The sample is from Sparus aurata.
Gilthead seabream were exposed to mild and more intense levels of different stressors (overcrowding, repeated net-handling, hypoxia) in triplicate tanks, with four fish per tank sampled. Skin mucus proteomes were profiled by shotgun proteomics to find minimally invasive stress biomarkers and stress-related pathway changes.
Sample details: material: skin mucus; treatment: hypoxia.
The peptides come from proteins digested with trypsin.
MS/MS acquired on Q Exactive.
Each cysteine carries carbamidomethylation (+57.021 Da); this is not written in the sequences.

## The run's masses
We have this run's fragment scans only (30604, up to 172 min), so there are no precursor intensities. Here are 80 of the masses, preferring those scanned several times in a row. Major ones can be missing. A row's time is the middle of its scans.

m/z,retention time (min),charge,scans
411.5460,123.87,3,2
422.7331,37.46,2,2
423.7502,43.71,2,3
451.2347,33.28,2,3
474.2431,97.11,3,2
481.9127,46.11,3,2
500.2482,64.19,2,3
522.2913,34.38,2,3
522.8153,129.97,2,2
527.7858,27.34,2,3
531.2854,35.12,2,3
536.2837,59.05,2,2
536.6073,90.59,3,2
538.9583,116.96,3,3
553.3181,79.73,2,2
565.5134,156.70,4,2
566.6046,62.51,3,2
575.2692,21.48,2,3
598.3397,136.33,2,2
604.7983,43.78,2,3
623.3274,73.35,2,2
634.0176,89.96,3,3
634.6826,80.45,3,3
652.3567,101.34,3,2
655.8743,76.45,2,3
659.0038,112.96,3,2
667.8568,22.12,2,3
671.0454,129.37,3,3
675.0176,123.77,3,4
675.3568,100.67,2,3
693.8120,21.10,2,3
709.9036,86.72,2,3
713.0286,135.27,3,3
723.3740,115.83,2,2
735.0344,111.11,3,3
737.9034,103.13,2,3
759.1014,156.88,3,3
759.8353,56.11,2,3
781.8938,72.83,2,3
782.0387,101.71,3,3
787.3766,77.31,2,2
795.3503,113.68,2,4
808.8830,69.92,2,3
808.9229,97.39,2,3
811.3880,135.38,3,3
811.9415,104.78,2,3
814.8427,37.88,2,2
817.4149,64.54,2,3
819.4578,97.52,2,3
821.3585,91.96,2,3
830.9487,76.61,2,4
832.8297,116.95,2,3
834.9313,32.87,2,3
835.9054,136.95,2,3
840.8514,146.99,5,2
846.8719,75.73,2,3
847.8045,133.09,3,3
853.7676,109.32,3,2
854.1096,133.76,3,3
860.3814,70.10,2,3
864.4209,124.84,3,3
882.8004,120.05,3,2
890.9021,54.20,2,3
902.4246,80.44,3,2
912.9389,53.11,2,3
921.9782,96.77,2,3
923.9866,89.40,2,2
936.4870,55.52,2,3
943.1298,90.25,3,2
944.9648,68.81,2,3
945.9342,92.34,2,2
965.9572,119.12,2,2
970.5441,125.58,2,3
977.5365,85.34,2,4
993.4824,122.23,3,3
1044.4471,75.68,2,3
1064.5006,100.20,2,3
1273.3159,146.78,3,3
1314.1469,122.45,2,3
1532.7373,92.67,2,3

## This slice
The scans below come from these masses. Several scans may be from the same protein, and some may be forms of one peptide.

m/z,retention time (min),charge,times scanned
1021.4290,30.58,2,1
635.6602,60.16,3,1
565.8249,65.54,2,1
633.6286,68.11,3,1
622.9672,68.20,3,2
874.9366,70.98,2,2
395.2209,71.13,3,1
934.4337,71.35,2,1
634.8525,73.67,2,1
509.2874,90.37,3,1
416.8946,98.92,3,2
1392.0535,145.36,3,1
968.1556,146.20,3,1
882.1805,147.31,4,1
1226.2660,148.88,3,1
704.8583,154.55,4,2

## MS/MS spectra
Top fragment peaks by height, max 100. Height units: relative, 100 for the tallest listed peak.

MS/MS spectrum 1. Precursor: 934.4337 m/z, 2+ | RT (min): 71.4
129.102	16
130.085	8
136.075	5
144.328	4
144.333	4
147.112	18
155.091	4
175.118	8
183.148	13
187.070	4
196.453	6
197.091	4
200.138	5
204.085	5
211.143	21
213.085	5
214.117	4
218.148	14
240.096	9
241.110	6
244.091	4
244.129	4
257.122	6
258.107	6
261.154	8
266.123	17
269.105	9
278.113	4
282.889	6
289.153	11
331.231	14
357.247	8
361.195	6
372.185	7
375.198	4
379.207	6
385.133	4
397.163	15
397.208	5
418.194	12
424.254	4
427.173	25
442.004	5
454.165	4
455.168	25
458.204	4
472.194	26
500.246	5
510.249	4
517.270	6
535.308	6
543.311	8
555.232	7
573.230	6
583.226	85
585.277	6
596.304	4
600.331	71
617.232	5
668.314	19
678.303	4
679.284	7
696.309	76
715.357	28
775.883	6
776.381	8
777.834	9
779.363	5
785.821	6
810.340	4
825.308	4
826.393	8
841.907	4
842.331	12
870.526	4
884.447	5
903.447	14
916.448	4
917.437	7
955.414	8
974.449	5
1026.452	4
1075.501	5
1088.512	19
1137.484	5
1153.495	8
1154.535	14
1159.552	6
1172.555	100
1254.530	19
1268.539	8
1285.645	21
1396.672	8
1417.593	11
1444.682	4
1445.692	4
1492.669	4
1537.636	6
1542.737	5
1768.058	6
Peak identities: 147.112 y1 +K, 218.148 y2 +A, 331.231 y3 +L, 543.311 y5 +PD, 600.331 y6 +G, 715.357 y7 +N(deam), 974.449 y9 +MQ, 1075.501 y10 +T, 1172.555 y11 +P, 1285.645 y12 +I, 775.883 y14(2+) +HQ, 187.070 b2 +GE, 455.168 b4 +MH, 583.226 b5 +Q, 696.309 b6 +I, 1153.495 b10, 1268.539 b11 +N(deam), 1537.636 b14 +GPD, 129.102 y1-18, 130.085 y1-17, 200.138 y2-18, 826.393 y8-17, 1154.535 y11-18, 1396.672 y13-17, 678.303 b6-18, 679.284 b6-17, 427.173 a4, 555.232 a5, 668.314 a6, 183.148 int IP-28, 211.143 int IP, 213.085 int PD, 241.110 int MH-28, 244.091 int QN(deam), 266.123 int HQ, 269.105 int MH, 379.207 int HQI, 385.133 int N(deam)GPD, 397.163 int MHQ, 397.208 int PDLA, 458.204 int PTMQ, 510.249 int MHQI, 573.230 int PTMQN(deam), 776.381 y14(2+) isotope
ID: GEMHQIPTMQN(deam)GPDLAK [0.99]

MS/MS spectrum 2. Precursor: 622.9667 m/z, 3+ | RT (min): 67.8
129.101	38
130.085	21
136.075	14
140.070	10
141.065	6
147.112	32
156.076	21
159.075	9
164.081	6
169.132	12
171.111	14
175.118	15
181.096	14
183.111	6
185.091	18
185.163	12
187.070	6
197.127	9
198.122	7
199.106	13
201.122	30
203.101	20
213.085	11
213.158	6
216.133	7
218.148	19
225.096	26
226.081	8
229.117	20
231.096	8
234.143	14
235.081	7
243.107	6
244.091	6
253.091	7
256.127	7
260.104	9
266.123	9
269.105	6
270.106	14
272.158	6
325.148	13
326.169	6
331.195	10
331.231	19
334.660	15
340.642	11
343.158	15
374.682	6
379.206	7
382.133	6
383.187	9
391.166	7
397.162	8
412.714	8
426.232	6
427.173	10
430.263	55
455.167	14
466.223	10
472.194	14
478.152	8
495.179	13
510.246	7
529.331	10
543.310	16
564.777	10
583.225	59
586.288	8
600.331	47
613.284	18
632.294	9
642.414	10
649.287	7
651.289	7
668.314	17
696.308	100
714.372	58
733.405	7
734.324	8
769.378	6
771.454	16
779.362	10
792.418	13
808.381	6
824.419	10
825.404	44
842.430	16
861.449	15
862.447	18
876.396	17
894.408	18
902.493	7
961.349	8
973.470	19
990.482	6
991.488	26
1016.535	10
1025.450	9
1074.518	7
Relative to scan 1, the neutral mass is about 0.97 Da lighter. Recurring here: that scan's b4, b5, b6, y1, y2, y3, y5 and y6. Shifted by that mass: scan 1's y7 to 714.372, y9 to 973.470, y10 to 1074.518.
Peak identities: 147.112 y1 +K, 218.148 y2 +A, 331.231 y3 +L, 543.310 y5 +PD, 272.158 y5(2+), 600.331 y6 +G, 714.372 y7 +N, 842.430 y8 +Q, 973.470 y9 +M, 1074.518 y10 +T, 586.288 y11(2+) +P, 187.070 b2 +GE, 455.167 b4 +MH, 583.225 b5 +Q, 696.308 b6 +I, 894.408 b8 +PT, 1025.450 b9 +M, 129.101 y1-18, 130.085 y1-17, 201.122 y2-17, 824.419 y8-18, 825.404 y8-17, 412.714 y8-18(2+), 876.396 b8-18, 159.075 a2, 427.173 a4, 668.314 a6, 171.111 int PT-28, 181.096 int PT-18, 185.091 int PD-28, 199.106 int PT, 213.085 int PD, 243.107 int QN, 260.104 int MQ, 266.123 int HQ, 269.105 int MH, 270.106 int GPD, 326.169 int PDL, 379.206 int HQI, 383.187 int GPDL, 397.162 int MHQ, 510.246 int MHQI
ID: GEMHQIPTMQNGPDLAK [0.99]
Probable co-eluting peptide: VENMELVPVSK/2 at m/z 622.83, with 229.117 b2, 234.143 y2, 343.158 b3, 430.263 y4, 529.331 y5, 642.414 y6, 771.454 y7, 902.493 y8, 1016.535 y9

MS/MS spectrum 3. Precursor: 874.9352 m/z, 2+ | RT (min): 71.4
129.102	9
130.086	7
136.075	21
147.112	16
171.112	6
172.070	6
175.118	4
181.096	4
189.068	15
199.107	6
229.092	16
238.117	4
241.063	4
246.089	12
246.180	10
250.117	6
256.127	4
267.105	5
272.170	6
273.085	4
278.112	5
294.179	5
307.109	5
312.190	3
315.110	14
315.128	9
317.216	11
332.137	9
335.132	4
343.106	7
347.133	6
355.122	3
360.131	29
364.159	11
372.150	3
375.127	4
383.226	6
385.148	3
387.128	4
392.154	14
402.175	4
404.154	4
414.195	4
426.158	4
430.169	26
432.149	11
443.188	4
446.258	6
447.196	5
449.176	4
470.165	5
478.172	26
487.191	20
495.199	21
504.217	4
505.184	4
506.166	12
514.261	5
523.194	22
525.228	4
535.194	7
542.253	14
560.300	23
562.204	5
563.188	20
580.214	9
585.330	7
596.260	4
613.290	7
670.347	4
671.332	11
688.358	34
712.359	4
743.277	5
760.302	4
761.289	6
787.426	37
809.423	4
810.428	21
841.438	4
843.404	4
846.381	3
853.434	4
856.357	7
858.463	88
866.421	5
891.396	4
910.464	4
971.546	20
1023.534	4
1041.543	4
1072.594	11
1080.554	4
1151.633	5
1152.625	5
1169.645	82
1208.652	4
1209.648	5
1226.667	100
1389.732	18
Peak identities: 147.112 y1 +K, 246.180 y2 +V, 317.216 y3 +A, 446.258 y4 +E, 560.300 y5 +N, 688.358 y6 +Q, 787.426 y7 +V, 858.463 y8 +A, 971.546 y9 +I, 1072.594 y10 +T, 1169.645 y11 +P, 585.330 y11(2+), 1226.667 y12 +G, 1389.732 y13 +Y, 189.068 b2 +MG, 246.089 b3 +G, 360.131 b4 +N, 523.194 b5 +Y, 580.214 b6 +G, 891.396 b9 +PTI, 129.102 y1-18, 130.086 y1-17, 670.347 y6-18, 671.332 y6-17, 841.438 y8-17, 1151.633 y11-18, 1152.625 y11-17, 1208.652 y12-18, 1209.648 y12-17, 343.106 b4-17, 505.184 b5-18, 506.166 b5-17, 562.204 b6-18, 563.188 b6-17, 760.302 b8-18, 761.289 b8-17, 332.137 a4, 495.199 a5, 866.421 prec-17(2+), 171.112 int AV, 172.070 int GN, 181.096 int PT-18, 199.107 int PT, 229.092 int GGN, 238.117 int GPT-18, 250.117 int NY-28, 256.127 int GPT, 278.112 int NY, 294.179 int PTI-18, 312.190 int PTI, 315.128 int NEA, 335.132 int GNY, 372.150 int QNE, 383.226 int PTIA, 392.154 int GGNY, 414.195 int NEAV, 443.188 int QNEA, 136.075 immonium Y
ID: MGGNYGPTIAVQNEAVK [0.99]

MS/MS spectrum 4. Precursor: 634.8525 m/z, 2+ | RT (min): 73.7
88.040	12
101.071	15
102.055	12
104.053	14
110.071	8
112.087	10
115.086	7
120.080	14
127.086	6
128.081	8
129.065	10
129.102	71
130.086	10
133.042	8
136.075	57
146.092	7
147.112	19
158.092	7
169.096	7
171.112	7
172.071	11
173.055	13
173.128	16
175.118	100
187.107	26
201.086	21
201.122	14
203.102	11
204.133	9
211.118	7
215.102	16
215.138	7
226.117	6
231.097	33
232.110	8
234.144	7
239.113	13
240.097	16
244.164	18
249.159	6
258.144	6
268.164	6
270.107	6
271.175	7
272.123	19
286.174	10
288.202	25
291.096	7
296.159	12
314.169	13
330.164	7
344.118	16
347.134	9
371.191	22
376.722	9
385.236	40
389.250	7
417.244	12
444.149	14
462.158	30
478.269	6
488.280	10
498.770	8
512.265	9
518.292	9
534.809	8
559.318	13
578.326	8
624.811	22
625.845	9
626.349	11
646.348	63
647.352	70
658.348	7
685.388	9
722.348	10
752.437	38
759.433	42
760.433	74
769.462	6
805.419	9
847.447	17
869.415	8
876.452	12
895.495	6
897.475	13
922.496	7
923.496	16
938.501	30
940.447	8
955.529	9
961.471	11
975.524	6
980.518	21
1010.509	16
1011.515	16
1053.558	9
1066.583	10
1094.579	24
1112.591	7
Peak identities: 175.118 y1 +R, 417.244 y3 +LE, 769.462 y6 +PVR, 385.236 y6(2+), 955.529 y8 +GE, 478.269 y8(2+), 534.809 y9(2+) +L, 578.326 y10(2+) +S, 201.086 b2 +(ac)-AS, 314.169 b3 +L, 371.191 b4 +G, 1094.579 b10, 158.092 y1-17, 752.437 y6-17, 376.722 y6-17(2+), 938.501 y8-17, 296.159 b3-18, 286.174 a3, 1066.583 a10, 625.845 prec-18(2+), 258.144 int SLG, 102.055 immonium E, 112.087 immonium R-17, 626.349 prec-18(2+) isotope
ID: (ac)-ASLGEPVRLER [0.98]
Probable co-eluting peptide: DGNGYISAAELR/2 at m/z 633.31, with 173.055 b2, 288.202 y2, 344.118 b4, 488.280 y4, 559.318 y5, 646.348 y6, 759.433 y7, 922.496 y8

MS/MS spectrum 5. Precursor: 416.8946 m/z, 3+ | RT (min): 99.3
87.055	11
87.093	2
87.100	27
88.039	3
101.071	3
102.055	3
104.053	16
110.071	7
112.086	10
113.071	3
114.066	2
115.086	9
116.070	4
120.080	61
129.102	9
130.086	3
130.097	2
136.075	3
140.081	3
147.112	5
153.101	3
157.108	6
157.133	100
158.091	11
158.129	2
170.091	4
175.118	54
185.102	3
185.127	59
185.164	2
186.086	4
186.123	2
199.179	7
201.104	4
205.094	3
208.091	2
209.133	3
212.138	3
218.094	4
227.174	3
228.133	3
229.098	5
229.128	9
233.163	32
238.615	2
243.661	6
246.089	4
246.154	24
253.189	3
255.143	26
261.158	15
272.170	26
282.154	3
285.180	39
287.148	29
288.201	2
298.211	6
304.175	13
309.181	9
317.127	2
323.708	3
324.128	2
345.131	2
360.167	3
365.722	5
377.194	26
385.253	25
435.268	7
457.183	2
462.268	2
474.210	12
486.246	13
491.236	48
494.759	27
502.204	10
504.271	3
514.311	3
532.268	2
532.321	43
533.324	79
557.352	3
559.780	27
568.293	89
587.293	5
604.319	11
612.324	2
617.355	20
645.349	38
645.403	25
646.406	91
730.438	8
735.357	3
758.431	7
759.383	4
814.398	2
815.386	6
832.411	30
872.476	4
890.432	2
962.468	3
Peak identities: 175.118 y1 +R, 246.154 y2 +A, 377.194 y3 +M, 491.236 y4 +N, 604.319 y5 +L, 735.357 y6 +M, 832.411 y7 +P, 494.759 y8(2+) +R, 568.293 y9(2+) +F, 261.158 b2 +LF, 209.133 b3(2+) +R, 514.311 b4 +P, 645.349 b5 +M, 758.431 b6 +L, 872.476 b7 +N, 157.108 y1-18, 158.091 y1-17, 229.128 y2-17, 360.167 y3-17, 474.210 y4-17, 587.293 y5-17, 815.386 y7-17, 486.246 y8-17(2+), 559.780 y9-17(2+), 233.163 a2, 617.355 a5, 730.438 a6, 201.104 int PM-28, 218.094 int NM-28, 228.133 int LN, 229.098 int PM, 246.089 int NM, 304.175 int FR, 317.127 int NMA, 532.268 int FRPM, 87.055 immonium N, 104.053 immonium M, 112.086 immonium R-17, 120.080 immonium F
ID: LFRPMLNMAR [0.99]

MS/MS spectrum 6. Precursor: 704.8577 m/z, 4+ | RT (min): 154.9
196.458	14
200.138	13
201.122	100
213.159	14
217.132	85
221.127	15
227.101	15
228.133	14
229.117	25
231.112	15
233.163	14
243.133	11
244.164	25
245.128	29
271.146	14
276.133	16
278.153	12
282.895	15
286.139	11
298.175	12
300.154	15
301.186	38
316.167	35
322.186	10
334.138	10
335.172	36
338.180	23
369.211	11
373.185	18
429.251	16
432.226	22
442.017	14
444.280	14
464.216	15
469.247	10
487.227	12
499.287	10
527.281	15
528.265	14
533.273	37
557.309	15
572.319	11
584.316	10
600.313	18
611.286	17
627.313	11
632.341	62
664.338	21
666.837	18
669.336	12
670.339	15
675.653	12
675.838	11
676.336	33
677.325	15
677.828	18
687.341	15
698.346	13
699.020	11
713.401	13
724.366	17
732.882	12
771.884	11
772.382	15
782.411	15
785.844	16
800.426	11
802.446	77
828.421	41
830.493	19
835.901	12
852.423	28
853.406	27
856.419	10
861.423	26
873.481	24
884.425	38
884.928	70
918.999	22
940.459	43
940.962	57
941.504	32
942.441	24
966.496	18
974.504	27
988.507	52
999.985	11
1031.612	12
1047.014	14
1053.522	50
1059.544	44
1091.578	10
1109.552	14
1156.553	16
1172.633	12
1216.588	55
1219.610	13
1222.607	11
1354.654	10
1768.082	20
Peak identities: 278.153 y2 +MK, 335.172 y3 +G, 464.216 y4 +E, 611.286 y5 +F, 724.366 y6 +L, 853.406 y7 +E, 966.496 y8 +I, 1053.522 y9 +S, 1216.588 y10 +Y, 677.325 y11(2+) +H, 856.419 y15(2+), 940.459 y17(2+) +PA, 627.313 y17(3+), 1222.607 y22(2+), 245.128 b2 +PF, 373.185 b3 +Q, 487.227 b4 +N, 600.313 b5 +L, 687.341 b6 +S, 800.426 b7 +L, 469.247 b8(2+) +H, 675.838 b13(2+), 1047.014 b19(2+), 698.346 b19(3+), 999.985 y18-18(2+), 669.336 b6-18, 782.411 b7-18, 666.837 b13-18(2+), 217.132 a2, 572.319 a5, 322.186 int ALH, 334.138 int FEG, 338.180 int SLH, 527.281 int PASSAL, 677.828 y11(2+) isotope, 940.962 y17(2+) isotope
ID: PFQNLSLHPASSALHYSIELFEGMK [0.99]

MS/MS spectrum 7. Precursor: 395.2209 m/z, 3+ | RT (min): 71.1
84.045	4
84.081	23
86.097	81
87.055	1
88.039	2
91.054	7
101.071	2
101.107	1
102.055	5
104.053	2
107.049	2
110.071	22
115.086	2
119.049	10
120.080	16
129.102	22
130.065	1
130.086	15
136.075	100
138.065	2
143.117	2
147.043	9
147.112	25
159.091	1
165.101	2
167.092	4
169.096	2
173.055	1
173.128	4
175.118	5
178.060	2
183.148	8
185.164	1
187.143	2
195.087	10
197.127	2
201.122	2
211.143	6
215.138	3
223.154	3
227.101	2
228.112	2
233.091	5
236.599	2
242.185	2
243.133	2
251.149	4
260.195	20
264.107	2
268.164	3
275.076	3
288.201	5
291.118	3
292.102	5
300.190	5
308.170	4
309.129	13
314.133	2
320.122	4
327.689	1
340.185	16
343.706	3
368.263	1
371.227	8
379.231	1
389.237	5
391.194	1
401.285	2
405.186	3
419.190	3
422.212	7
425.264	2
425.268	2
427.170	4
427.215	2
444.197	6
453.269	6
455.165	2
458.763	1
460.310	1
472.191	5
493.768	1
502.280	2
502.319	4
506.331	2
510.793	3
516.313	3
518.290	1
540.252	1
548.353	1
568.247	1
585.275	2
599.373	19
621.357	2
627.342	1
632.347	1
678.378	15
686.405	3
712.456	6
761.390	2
Peak identities: 147.112 y1 +K, 260.195 y2 +I, 389.237 y3 +E, 502.319 y4 +I, 599.373 y5 +P, 300.190 y5(2+), 712.456 y6 +L, 425.264 y7(2+) +H, 510.793 y9(2+) +NG, 472.191 b4, 236.599 b4(2+), 585.275 b5 +L, 129.102 y1-18, 130.086 y1-17, 242.185 y2-18, 371.227 y3-18, 502.280 y9-17(2+), 455.165 b4-17, 568.247 b5-17, 444.197 a4, 167.092 int GH-28, 183.148 int LP-28, 195.087 int GH, 211.143 int LP, 215.138 int IE-28, 223.154 int HL-28, 243.133 int IE, 251.149 int HL, 308.170 int GHL, 309.129 int NGH, 340.185 int PIE, 422.212 int NGHL, 453.269 int LPIE, 84.045 immonium E-18, 84.081 immonium K-17, 86.097 immonium L/I, 87.055 immonium N, 101.107 immonium K, 102.055 immonium E, 110.071 immonium H, 136.075 immonium Y
ID: YNGHLPIEIK [0.99]

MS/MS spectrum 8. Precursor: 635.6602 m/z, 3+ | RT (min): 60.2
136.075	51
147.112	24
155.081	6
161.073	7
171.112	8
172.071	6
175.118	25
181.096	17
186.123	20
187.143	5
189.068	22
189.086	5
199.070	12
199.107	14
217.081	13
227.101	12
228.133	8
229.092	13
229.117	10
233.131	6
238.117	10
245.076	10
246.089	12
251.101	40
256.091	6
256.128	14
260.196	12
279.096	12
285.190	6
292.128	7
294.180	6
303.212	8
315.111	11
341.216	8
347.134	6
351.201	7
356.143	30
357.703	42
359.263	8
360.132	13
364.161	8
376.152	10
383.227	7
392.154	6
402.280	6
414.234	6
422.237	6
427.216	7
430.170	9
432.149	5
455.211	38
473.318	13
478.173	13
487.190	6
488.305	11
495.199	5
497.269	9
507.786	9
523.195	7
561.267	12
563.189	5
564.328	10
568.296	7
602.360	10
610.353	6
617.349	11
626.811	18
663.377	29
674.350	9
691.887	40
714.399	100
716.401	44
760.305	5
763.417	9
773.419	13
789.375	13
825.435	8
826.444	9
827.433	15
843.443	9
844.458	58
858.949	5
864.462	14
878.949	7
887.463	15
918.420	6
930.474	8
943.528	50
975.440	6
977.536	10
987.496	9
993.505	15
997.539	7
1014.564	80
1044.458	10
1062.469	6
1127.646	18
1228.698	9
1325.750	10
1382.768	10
Compared with scan 3, this peptide measures about 156.10 Da heavier. Recurring here: scan 3's b2, b3, b4 and b5. Moved by the same mass: scan 3's y1 to 303.212 (y2 here), y2 to 402.280 (y3 here), y3 to 473.318 (y4 here), y4 to 602.360 (y5 here), y5 to 716.401 (y6 here).
Peak identities: 175.118 y1 +R, 303.212 y2 +K, 402.280 y3 +V, 473.318 y4 +A, 602.360 y5 +E, 716.401 y6 +N, 844.458 y7 +Q, 943.528 y8 +V, 1014.564 y9 +A, 507.786 y9(2+), 1127.646 y10 +I, 564.328 y10(2+), 1228.698 y11 +T, 1325.750 y12 +P, 663.377 y12(2+), 1382.768 y13 +G, 691.887 y13(2+), 773.419 y14(2+) +Y, 858.949 y16(2+) +GN, 887.463 y17(2+) +G, 189.068 b2 +MG, 246.089 b3 +G, 360.132 b4 +N, 523.195 b5 +Y, 826.444 y7-18, 827.433 y7-17, 997.539 y9-17, 878.949 y17-17(2+), 563.189 b6-17, 760.305 b8-18, 161.073 a2, 495.199 a5, 155.081 int GP, 171.112 int AV, 172.071 int GN, 181.096 int PT-18, 199.107 int PT, 228.133 int VQ, 229.092 int GGN, 238.117 int GPT-18, 256.128 int GPT, 383.227 int PTIA, 392.154 int GGNY, 610.353 int PTIAVQ, 136.075 immonium Y
ID: MGGNYGPTIAVQNEAVKR [0.99]
Probable co-eluting peptide: GKVEM(ox)IDEGSEPEEVIK/3 at m/z 635.64, with 147.112 y1, 186.123 b2, 260.196 y2, 285.190 b3, 359.263 y3, 414.234 b4, 488.305 y4, 561.267 b5, 617.349 y5, 674.350 b6, 714.399 y6, 789.375 b7, 843.443 y7, 918.420 b8, 930.474 y8, 975.440 b9, 987.496 y9, 1062.469 b10

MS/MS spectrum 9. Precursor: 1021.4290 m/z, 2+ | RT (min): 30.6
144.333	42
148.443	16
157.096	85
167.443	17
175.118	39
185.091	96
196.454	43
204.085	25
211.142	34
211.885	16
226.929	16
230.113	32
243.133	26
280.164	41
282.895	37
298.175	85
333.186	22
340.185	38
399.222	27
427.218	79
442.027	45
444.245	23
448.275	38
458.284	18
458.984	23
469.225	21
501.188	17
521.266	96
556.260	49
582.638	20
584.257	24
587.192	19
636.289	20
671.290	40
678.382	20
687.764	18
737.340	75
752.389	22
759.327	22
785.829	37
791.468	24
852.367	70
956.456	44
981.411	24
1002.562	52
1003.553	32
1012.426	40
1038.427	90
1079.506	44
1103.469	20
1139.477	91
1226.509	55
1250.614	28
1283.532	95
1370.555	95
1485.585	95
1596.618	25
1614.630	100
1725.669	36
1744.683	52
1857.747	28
Peak identities: nothing assigned
ID: not identified

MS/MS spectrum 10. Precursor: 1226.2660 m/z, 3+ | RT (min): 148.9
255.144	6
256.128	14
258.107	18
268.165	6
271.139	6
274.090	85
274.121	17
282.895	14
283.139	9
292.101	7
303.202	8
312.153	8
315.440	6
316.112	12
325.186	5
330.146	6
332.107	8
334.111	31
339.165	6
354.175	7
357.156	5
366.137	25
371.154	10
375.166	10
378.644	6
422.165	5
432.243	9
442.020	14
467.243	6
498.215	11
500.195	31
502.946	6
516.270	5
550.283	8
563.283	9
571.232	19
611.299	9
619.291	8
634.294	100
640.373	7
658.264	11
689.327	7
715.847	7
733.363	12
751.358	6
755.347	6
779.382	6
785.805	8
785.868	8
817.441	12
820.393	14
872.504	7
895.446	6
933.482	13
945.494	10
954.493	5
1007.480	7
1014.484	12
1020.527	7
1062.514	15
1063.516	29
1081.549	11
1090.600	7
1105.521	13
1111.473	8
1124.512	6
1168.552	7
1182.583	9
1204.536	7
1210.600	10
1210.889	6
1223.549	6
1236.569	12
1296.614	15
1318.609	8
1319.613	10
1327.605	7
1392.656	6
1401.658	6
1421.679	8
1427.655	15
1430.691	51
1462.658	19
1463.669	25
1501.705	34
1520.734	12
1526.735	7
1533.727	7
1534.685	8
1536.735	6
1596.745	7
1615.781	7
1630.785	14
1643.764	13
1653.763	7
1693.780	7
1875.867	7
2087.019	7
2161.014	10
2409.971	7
Peak identities: 303.202 y3 +GVK, 432.243 y4 +E, 563.283 y5 +M, 1081.549 y10, 1182.583 y11 +T, 1296.614 y12 +N, 1427.655 y13 +M, 1526.735 y14 +V, 2087.019 y19, 274.121 b3 +MAA, 375.166 b4 +T, 1007.480 y9-17, 1063.516 y10-18, 755.347 y14-17(2+), 357.156 b4-18, 1318.609 b26-17(2+)
ID: MAATPANYGNSGVKPMGLFSRVMNTGSQFVMEGVK [0.90]

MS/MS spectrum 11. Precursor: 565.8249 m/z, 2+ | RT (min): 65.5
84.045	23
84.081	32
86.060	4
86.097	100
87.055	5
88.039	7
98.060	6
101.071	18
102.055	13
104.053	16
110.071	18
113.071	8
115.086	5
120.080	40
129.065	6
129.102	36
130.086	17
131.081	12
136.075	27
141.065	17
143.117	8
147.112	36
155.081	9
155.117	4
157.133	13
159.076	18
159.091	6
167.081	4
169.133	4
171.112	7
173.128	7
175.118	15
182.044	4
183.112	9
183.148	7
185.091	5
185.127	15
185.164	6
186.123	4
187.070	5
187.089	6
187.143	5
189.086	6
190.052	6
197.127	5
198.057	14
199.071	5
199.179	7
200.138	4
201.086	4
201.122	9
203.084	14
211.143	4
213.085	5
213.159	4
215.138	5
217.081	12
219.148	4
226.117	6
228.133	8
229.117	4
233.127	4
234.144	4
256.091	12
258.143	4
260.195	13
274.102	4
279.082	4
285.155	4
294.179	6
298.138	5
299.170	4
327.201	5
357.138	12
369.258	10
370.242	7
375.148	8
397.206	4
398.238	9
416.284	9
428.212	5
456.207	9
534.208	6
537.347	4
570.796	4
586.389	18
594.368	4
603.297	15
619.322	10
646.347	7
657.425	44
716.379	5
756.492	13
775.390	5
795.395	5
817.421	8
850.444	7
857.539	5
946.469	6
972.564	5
Peak identities: 147.112 y1 +K, 260.195 y2 +I, 416.284 y4 +GV, 586.389 y6 +GI, 657.425 y7 +A, 756.492 y8 +V, 857.539 y9 +T, 972.564 y10 +D, 159.076 b2 +GT, 274.102 b3 +D, 375.148 b4 +T, 129.102 y1-18, 130.086 y1-17, 141.065 b2-18, 256.091 b3-18, 357.138 b4-18, 456.207 b5-18, 131.081 a2, 228.133 int VAG, 299.170 int AGIG, 327.201 int GIGV, 84.081 immonium K-17, 86.097 immonium L/I, 88.039 immonium D
ID: GTDTVAGIGVIK [0.99]
Probable co-eluting peptide: LAETIWQNR/2 at m/z 565.80, with 175.118 y1, 185.127 b2, 603.297 y4, 716.379 y5, 817.421 y6, 946.469 y7

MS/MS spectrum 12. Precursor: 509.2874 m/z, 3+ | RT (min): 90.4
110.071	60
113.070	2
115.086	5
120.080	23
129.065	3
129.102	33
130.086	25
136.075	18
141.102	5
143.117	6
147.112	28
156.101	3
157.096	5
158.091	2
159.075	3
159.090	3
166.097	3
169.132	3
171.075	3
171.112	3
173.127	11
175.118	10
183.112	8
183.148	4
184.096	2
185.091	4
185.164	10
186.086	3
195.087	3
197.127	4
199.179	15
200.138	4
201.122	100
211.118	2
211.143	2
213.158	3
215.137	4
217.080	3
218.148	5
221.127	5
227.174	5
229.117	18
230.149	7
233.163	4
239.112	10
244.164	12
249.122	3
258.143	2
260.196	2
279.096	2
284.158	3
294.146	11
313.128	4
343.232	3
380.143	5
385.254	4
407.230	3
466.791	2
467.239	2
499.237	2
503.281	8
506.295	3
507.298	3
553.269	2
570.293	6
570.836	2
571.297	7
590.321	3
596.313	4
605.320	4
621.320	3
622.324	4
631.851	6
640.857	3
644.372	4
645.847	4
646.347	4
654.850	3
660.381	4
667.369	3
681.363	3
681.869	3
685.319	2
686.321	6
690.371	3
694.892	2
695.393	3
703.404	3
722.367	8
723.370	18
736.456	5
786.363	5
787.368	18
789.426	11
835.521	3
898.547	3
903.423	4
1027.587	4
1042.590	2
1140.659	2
Peak identities: 147.112 y1 +K, 218.148 y2 +A, 898.547 y8, 1027.587 y9 +E, 1140.659 y10 +L, 570.836 y10(2+), 644.372 y11(2+) +F, 694.892 y12(2+) +T, 239.112 b2 +HT, 605.320 b10(2+), 654.850 b11(2+) +V, 690.371 b12(2+) +A, 129.102 y1-18, 130.086 y1-17, 200.138 y2-18, 201.122 y2-17, 596.313 b10-18(2+), 645.847 b11-18(2+), 646.347 b11-17(2+), 681.363 b12-18(2+), 211.118 a2, 503.281 prec-18(3+), 143.117 int VA-28, 157.096 int PS-28, 171.112 int VA, 185.091 int PS, 221.127 int TF-28, 249.122 int TF, 258.143 int SVA, 284.158 int PSV, 110.071 immonium H, 120.080 immonium F, 681.869 b12-18(2+) isotope, 695.393 y12(2+) isotope
ID: HTFLEQLRPSVAK [0.99]

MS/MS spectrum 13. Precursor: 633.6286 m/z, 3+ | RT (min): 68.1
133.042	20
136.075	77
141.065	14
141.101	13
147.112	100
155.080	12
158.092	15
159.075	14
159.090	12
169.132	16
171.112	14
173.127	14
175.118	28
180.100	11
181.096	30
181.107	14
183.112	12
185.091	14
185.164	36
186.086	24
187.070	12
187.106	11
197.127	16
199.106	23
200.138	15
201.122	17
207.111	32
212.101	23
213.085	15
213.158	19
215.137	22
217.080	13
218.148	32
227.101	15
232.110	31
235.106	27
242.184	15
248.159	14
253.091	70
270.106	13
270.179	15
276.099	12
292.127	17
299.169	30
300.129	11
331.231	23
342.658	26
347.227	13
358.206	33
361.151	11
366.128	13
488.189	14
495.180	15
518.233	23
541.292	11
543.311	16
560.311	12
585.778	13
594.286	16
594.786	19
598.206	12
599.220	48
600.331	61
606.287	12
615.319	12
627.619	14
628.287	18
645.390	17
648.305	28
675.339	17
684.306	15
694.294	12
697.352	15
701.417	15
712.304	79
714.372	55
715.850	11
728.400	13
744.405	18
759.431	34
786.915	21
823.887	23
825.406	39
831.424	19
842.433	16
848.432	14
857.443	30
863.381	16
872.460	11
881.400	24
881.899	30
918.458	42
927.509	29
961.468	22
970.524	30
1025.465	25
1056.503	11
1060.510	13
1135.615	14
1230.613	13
Against scan 2, this peptide measures about 31.99 Da heavier. The peaks in common include scan 2's b2, y1, y2, y3, y5, y6, y7 and y8.
Peak identities: 147.112 y1 +K, 218.148 y2 +A, 331.231 y3 +L, 543.311 y5 +PD, 600.331 y6 +G, 714.372 y7 +N, 842.433 y8 +Q, 594.286 y11(2+) +PTM(ox), 187.070 b2 +GE, 599.220 b5 +M(ox)HQ, 712.304 b6 +I, 200.138 y2-18, 201.122 y2-17, 697.352 y7-17, 825.406 y8-17, 585.778 y11-17(2+), 270.106 b3-64, 648.305 b6-64, 694.294 b6-18, 159.075 a2, 684.306 a6, 627.619 prec-18(3+), 300.129 int QNG, 594.786 y11(2+) isotope
ID: GEM(ox)HQIPTM(ox)QNGPDLAK [0.99]

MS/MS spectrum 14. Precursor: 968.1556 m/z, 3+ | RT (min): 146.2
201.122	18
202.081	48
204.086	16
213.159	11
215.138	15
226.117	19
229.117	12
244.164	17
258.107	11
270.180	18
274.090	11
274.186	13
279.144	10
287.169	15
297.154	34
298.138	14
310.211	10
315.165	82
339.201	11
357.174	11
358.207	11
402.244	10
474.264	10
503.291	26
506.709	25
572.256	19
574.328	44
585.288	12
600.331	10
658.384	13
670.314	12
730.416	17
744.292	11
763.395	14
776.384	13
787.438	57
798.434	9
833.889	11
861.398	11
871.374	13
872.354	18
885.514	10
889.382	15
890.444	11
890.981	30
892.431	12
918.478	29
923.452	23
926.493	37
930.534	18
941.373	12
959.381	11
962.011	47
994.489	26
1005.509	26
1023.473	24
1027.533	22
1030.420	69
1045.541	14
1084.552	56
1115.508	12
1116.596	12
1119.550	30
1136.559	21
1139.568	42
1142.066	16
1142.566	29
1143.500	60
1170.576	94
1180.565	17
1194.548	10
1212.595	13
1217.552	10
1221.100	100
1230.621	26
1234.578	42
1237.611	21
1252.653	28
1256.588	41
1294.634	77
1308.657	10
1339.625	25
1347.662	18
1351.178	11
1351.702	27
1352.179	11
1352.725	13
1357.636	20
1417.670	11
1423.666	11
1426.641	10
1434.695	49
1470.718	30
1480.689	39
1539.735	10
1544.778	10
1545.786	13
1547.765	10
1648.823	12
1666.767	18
Peak identities: 474.264 y4, 287.169 y5(2+) +V, 930.534 y8 +PLF, 798.434 y13(2+), 890.981 y15(2+) +GQ, 926.493 y16(2+) +A, 962.011 y17(2+) +A, 1027.533 y18(2+) +M, 1084.552 y19(2+) +N, 1142.066 y20(2+) +D, 1170.576 y21(2+) +G, 1221.100 y22(2+) +T, 1294.634 y23(2+) +F, 1351.178 y24(2+) +L, 202.081 b2 +NS, 315.165 b3 +L, 1212.595 y22-17(2+), 297.154 b3-18, 298.138 b3-17, 1142.566 y20(2+) isotope
ID: NSLFTGDNMAAGQFSFQRPLFVLADR [0.90]

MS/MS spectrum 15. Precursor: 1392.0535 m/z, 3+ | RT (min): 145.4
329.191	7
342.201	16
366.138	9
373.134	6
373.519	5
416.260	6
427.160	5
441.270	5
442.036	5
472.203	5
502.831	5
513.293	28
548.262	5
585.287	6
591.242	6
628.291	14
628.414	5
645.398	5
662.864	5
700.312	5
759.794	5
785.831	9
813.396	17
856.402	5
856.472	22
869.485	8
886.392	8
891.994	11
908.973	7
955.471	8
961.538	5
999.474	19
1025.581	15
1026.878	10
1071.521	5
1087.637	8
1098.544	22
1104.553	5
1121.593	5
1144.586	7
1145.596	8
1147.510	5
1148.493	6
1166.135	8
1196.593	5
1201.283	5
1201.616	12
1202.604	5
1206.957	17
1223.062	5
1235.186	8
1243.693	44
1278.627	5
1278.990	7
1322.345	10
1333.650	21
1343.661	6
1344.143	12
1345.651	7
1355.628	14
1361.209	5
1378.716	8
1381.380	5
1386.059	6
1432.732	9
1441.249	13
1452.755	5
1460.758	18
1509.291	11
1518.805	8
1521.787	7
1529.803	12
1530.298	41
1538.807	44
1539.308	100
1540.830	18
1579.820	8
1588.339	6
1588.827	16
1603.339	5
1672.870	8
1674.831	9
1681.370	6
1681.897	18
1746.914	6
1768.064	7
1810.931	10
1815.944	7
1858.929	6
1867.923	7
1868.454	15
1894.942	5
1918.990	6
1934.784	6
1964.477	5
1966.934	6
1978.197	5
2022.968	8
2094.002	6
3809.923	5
Peak identities: 329.191 y3 +PGR, 1025.581 y10, 513.293 y10(2+), 662.864 y13(2+) +GIE, 891.994 y17(2+), 1243.693 y23(2+), 1538.807 y28(2+), 1588.339 y29(2+) +V, 1681.370 y30(2+) +W, 342.201 b3 +LVE, 441.270 b4 +V, 813.396 b7 +DQE, 999.474 b8 +W, 1098.544 b9 +V, 1196.593 b20(2+), 961.538 y18-17(2+), 1235.186 y23-17(2+), 1529.803 y28-18(2+), 1530.298 y28-17(2+), 1579.820 y29-17(2+), 1672.870 y30-17(2+), 1858.929 y33-17(2+), 1386.059 prec-18(3+), 373.134 int DQE, 472.203 int EVDQ, 591.242 int PYSQD, 1539.308 y28(2+) isotope, 1588.827 y29(2+) isotope
ID: LVEVDQEWVPYSQDASLYLRPTFIGIEPSLGVSRPGR [0.90]

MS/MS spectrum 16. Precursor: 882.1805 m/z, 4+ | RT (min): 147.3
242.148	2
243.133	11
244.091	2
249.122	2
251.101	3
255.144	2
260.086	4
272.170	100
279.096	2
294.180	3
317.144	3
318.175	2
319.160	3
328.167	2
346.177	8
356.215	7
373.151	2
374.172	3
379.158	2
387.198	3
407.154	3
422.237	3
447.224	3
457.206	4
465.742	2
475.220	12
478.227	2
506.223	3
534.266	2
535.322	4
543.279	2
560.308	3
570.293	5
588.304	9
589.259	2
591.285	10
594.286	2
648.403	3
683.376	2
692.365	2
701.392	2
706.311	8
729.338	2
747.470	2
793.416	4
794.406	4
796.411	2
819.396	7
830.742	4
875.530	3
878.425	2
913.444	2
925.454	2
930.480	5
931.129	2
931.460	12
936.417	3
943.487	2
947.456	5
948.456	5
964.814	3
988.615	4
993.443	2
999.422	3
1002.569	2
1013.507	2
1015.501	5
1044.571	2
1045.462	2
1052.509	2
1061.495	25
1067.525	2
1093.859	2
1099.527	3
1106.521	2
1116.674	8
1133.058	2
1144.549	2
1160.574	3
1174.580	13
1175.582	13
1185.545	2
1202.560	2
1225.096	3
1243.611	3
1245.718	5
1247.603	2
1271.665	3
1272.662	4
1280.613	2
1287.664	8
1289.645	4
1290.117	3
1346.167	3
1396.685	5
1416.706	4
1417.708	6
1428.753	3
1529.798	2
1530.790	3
Peak identities: 318.175 y3 +NGK, 692.365 y6 +VFQ, 793.416 y7 +T, 930.480 y8 +H, 465.742 y8(2+), 1271.665 y11 +DLL, 1067.525 y19(2+), 931.129 y25(3+), 1099.527 y30(3+), 317.144 b3 +TQS, 374.172 b4 +G, 1185.545 b22(2+), 913.444 y8-17, 1280.613 y23-17(2+), 931.460 b9-18, 1061.495 b10-17, 1290.117 b24-17(2+), 1272.662 y11 isotope
ID: TQSGDFVTLEEGKGDLEEYGVDLLHTVFQNGK [0.90]

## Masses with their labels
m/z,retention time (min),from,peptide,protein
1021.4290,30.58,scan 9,unlabelled,-
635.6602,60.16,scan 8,MGGNYGPTIAVQNEAVKR,BCAT2
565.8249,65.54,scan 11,GTDTVAGIGVIK,NAMPT
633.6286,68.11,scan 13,GEM(ox)HQIPTM(ox)QNGPDLAK,BCAT2
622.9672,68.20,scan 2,GEMHQIPTMQNGPDLAK,BCAT2
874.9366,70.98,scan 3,MGGNYGPTIAVQNEAVK,BCAT2
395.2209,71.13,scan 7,YNGHLPIEIK,NAMPT
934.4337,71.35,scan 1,GEMHQIPTMQN(deam)GPDLAK,BCAT2
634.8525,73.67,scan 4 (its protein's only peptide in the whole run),(ac)-ASLGEPVRLER,lin7c (rests on one peptide)
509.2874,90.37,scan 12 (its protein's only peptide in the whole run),HTFLEQLRPSVAK,cryzl1 (rests on one peptide)
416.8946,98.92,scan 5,LFRPMLNMAR,BCAT2
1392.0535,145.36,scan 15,LVEVDQEWVPYSQDASLYLRPTFIGIEPSLGVSRPGR,BCAT2
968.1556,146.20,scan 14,NSLFTGDNMAAGQFSFQRPLFVLADR,SCFD1
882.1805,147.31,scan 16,TQSGDFVTLEEGKGDLEEYGVDLLHTVFQNGK,NAMPT
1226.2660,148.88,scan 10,MAATPANYGNSGVKPMGLFSRVMNTGSQFVMEGVK,SCFD1
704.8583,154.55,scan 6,PFQNLSLHPASSALHYSIELFEGMK,BCAT2

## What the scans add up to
- Scans 1, 2, 3, 5, 6, 8, 13 and 15: 6 peptides of Branched-chain-amino-acid aminotransferase (BCAT2, A0A671XCP9). These scans cover residues 79-103, 114-123, 148-184, 227-244 and 351-367 of its 390 residues.
- Scans 7, 11 and 16: 3 peptides of Nicotinamide phosphoribosyltransferase (NAMPT, A0A671Z1X5). These scans cover residues 107-116, 216-227 and 434-465 of its 486 residues.
- Scans 10 and 14: 2 peptides of Sec1 family domain-containing protein 1 (SCFD1, A0A671V9B9). These scans cover residues 228-253 and 492-526 of its 632 residues.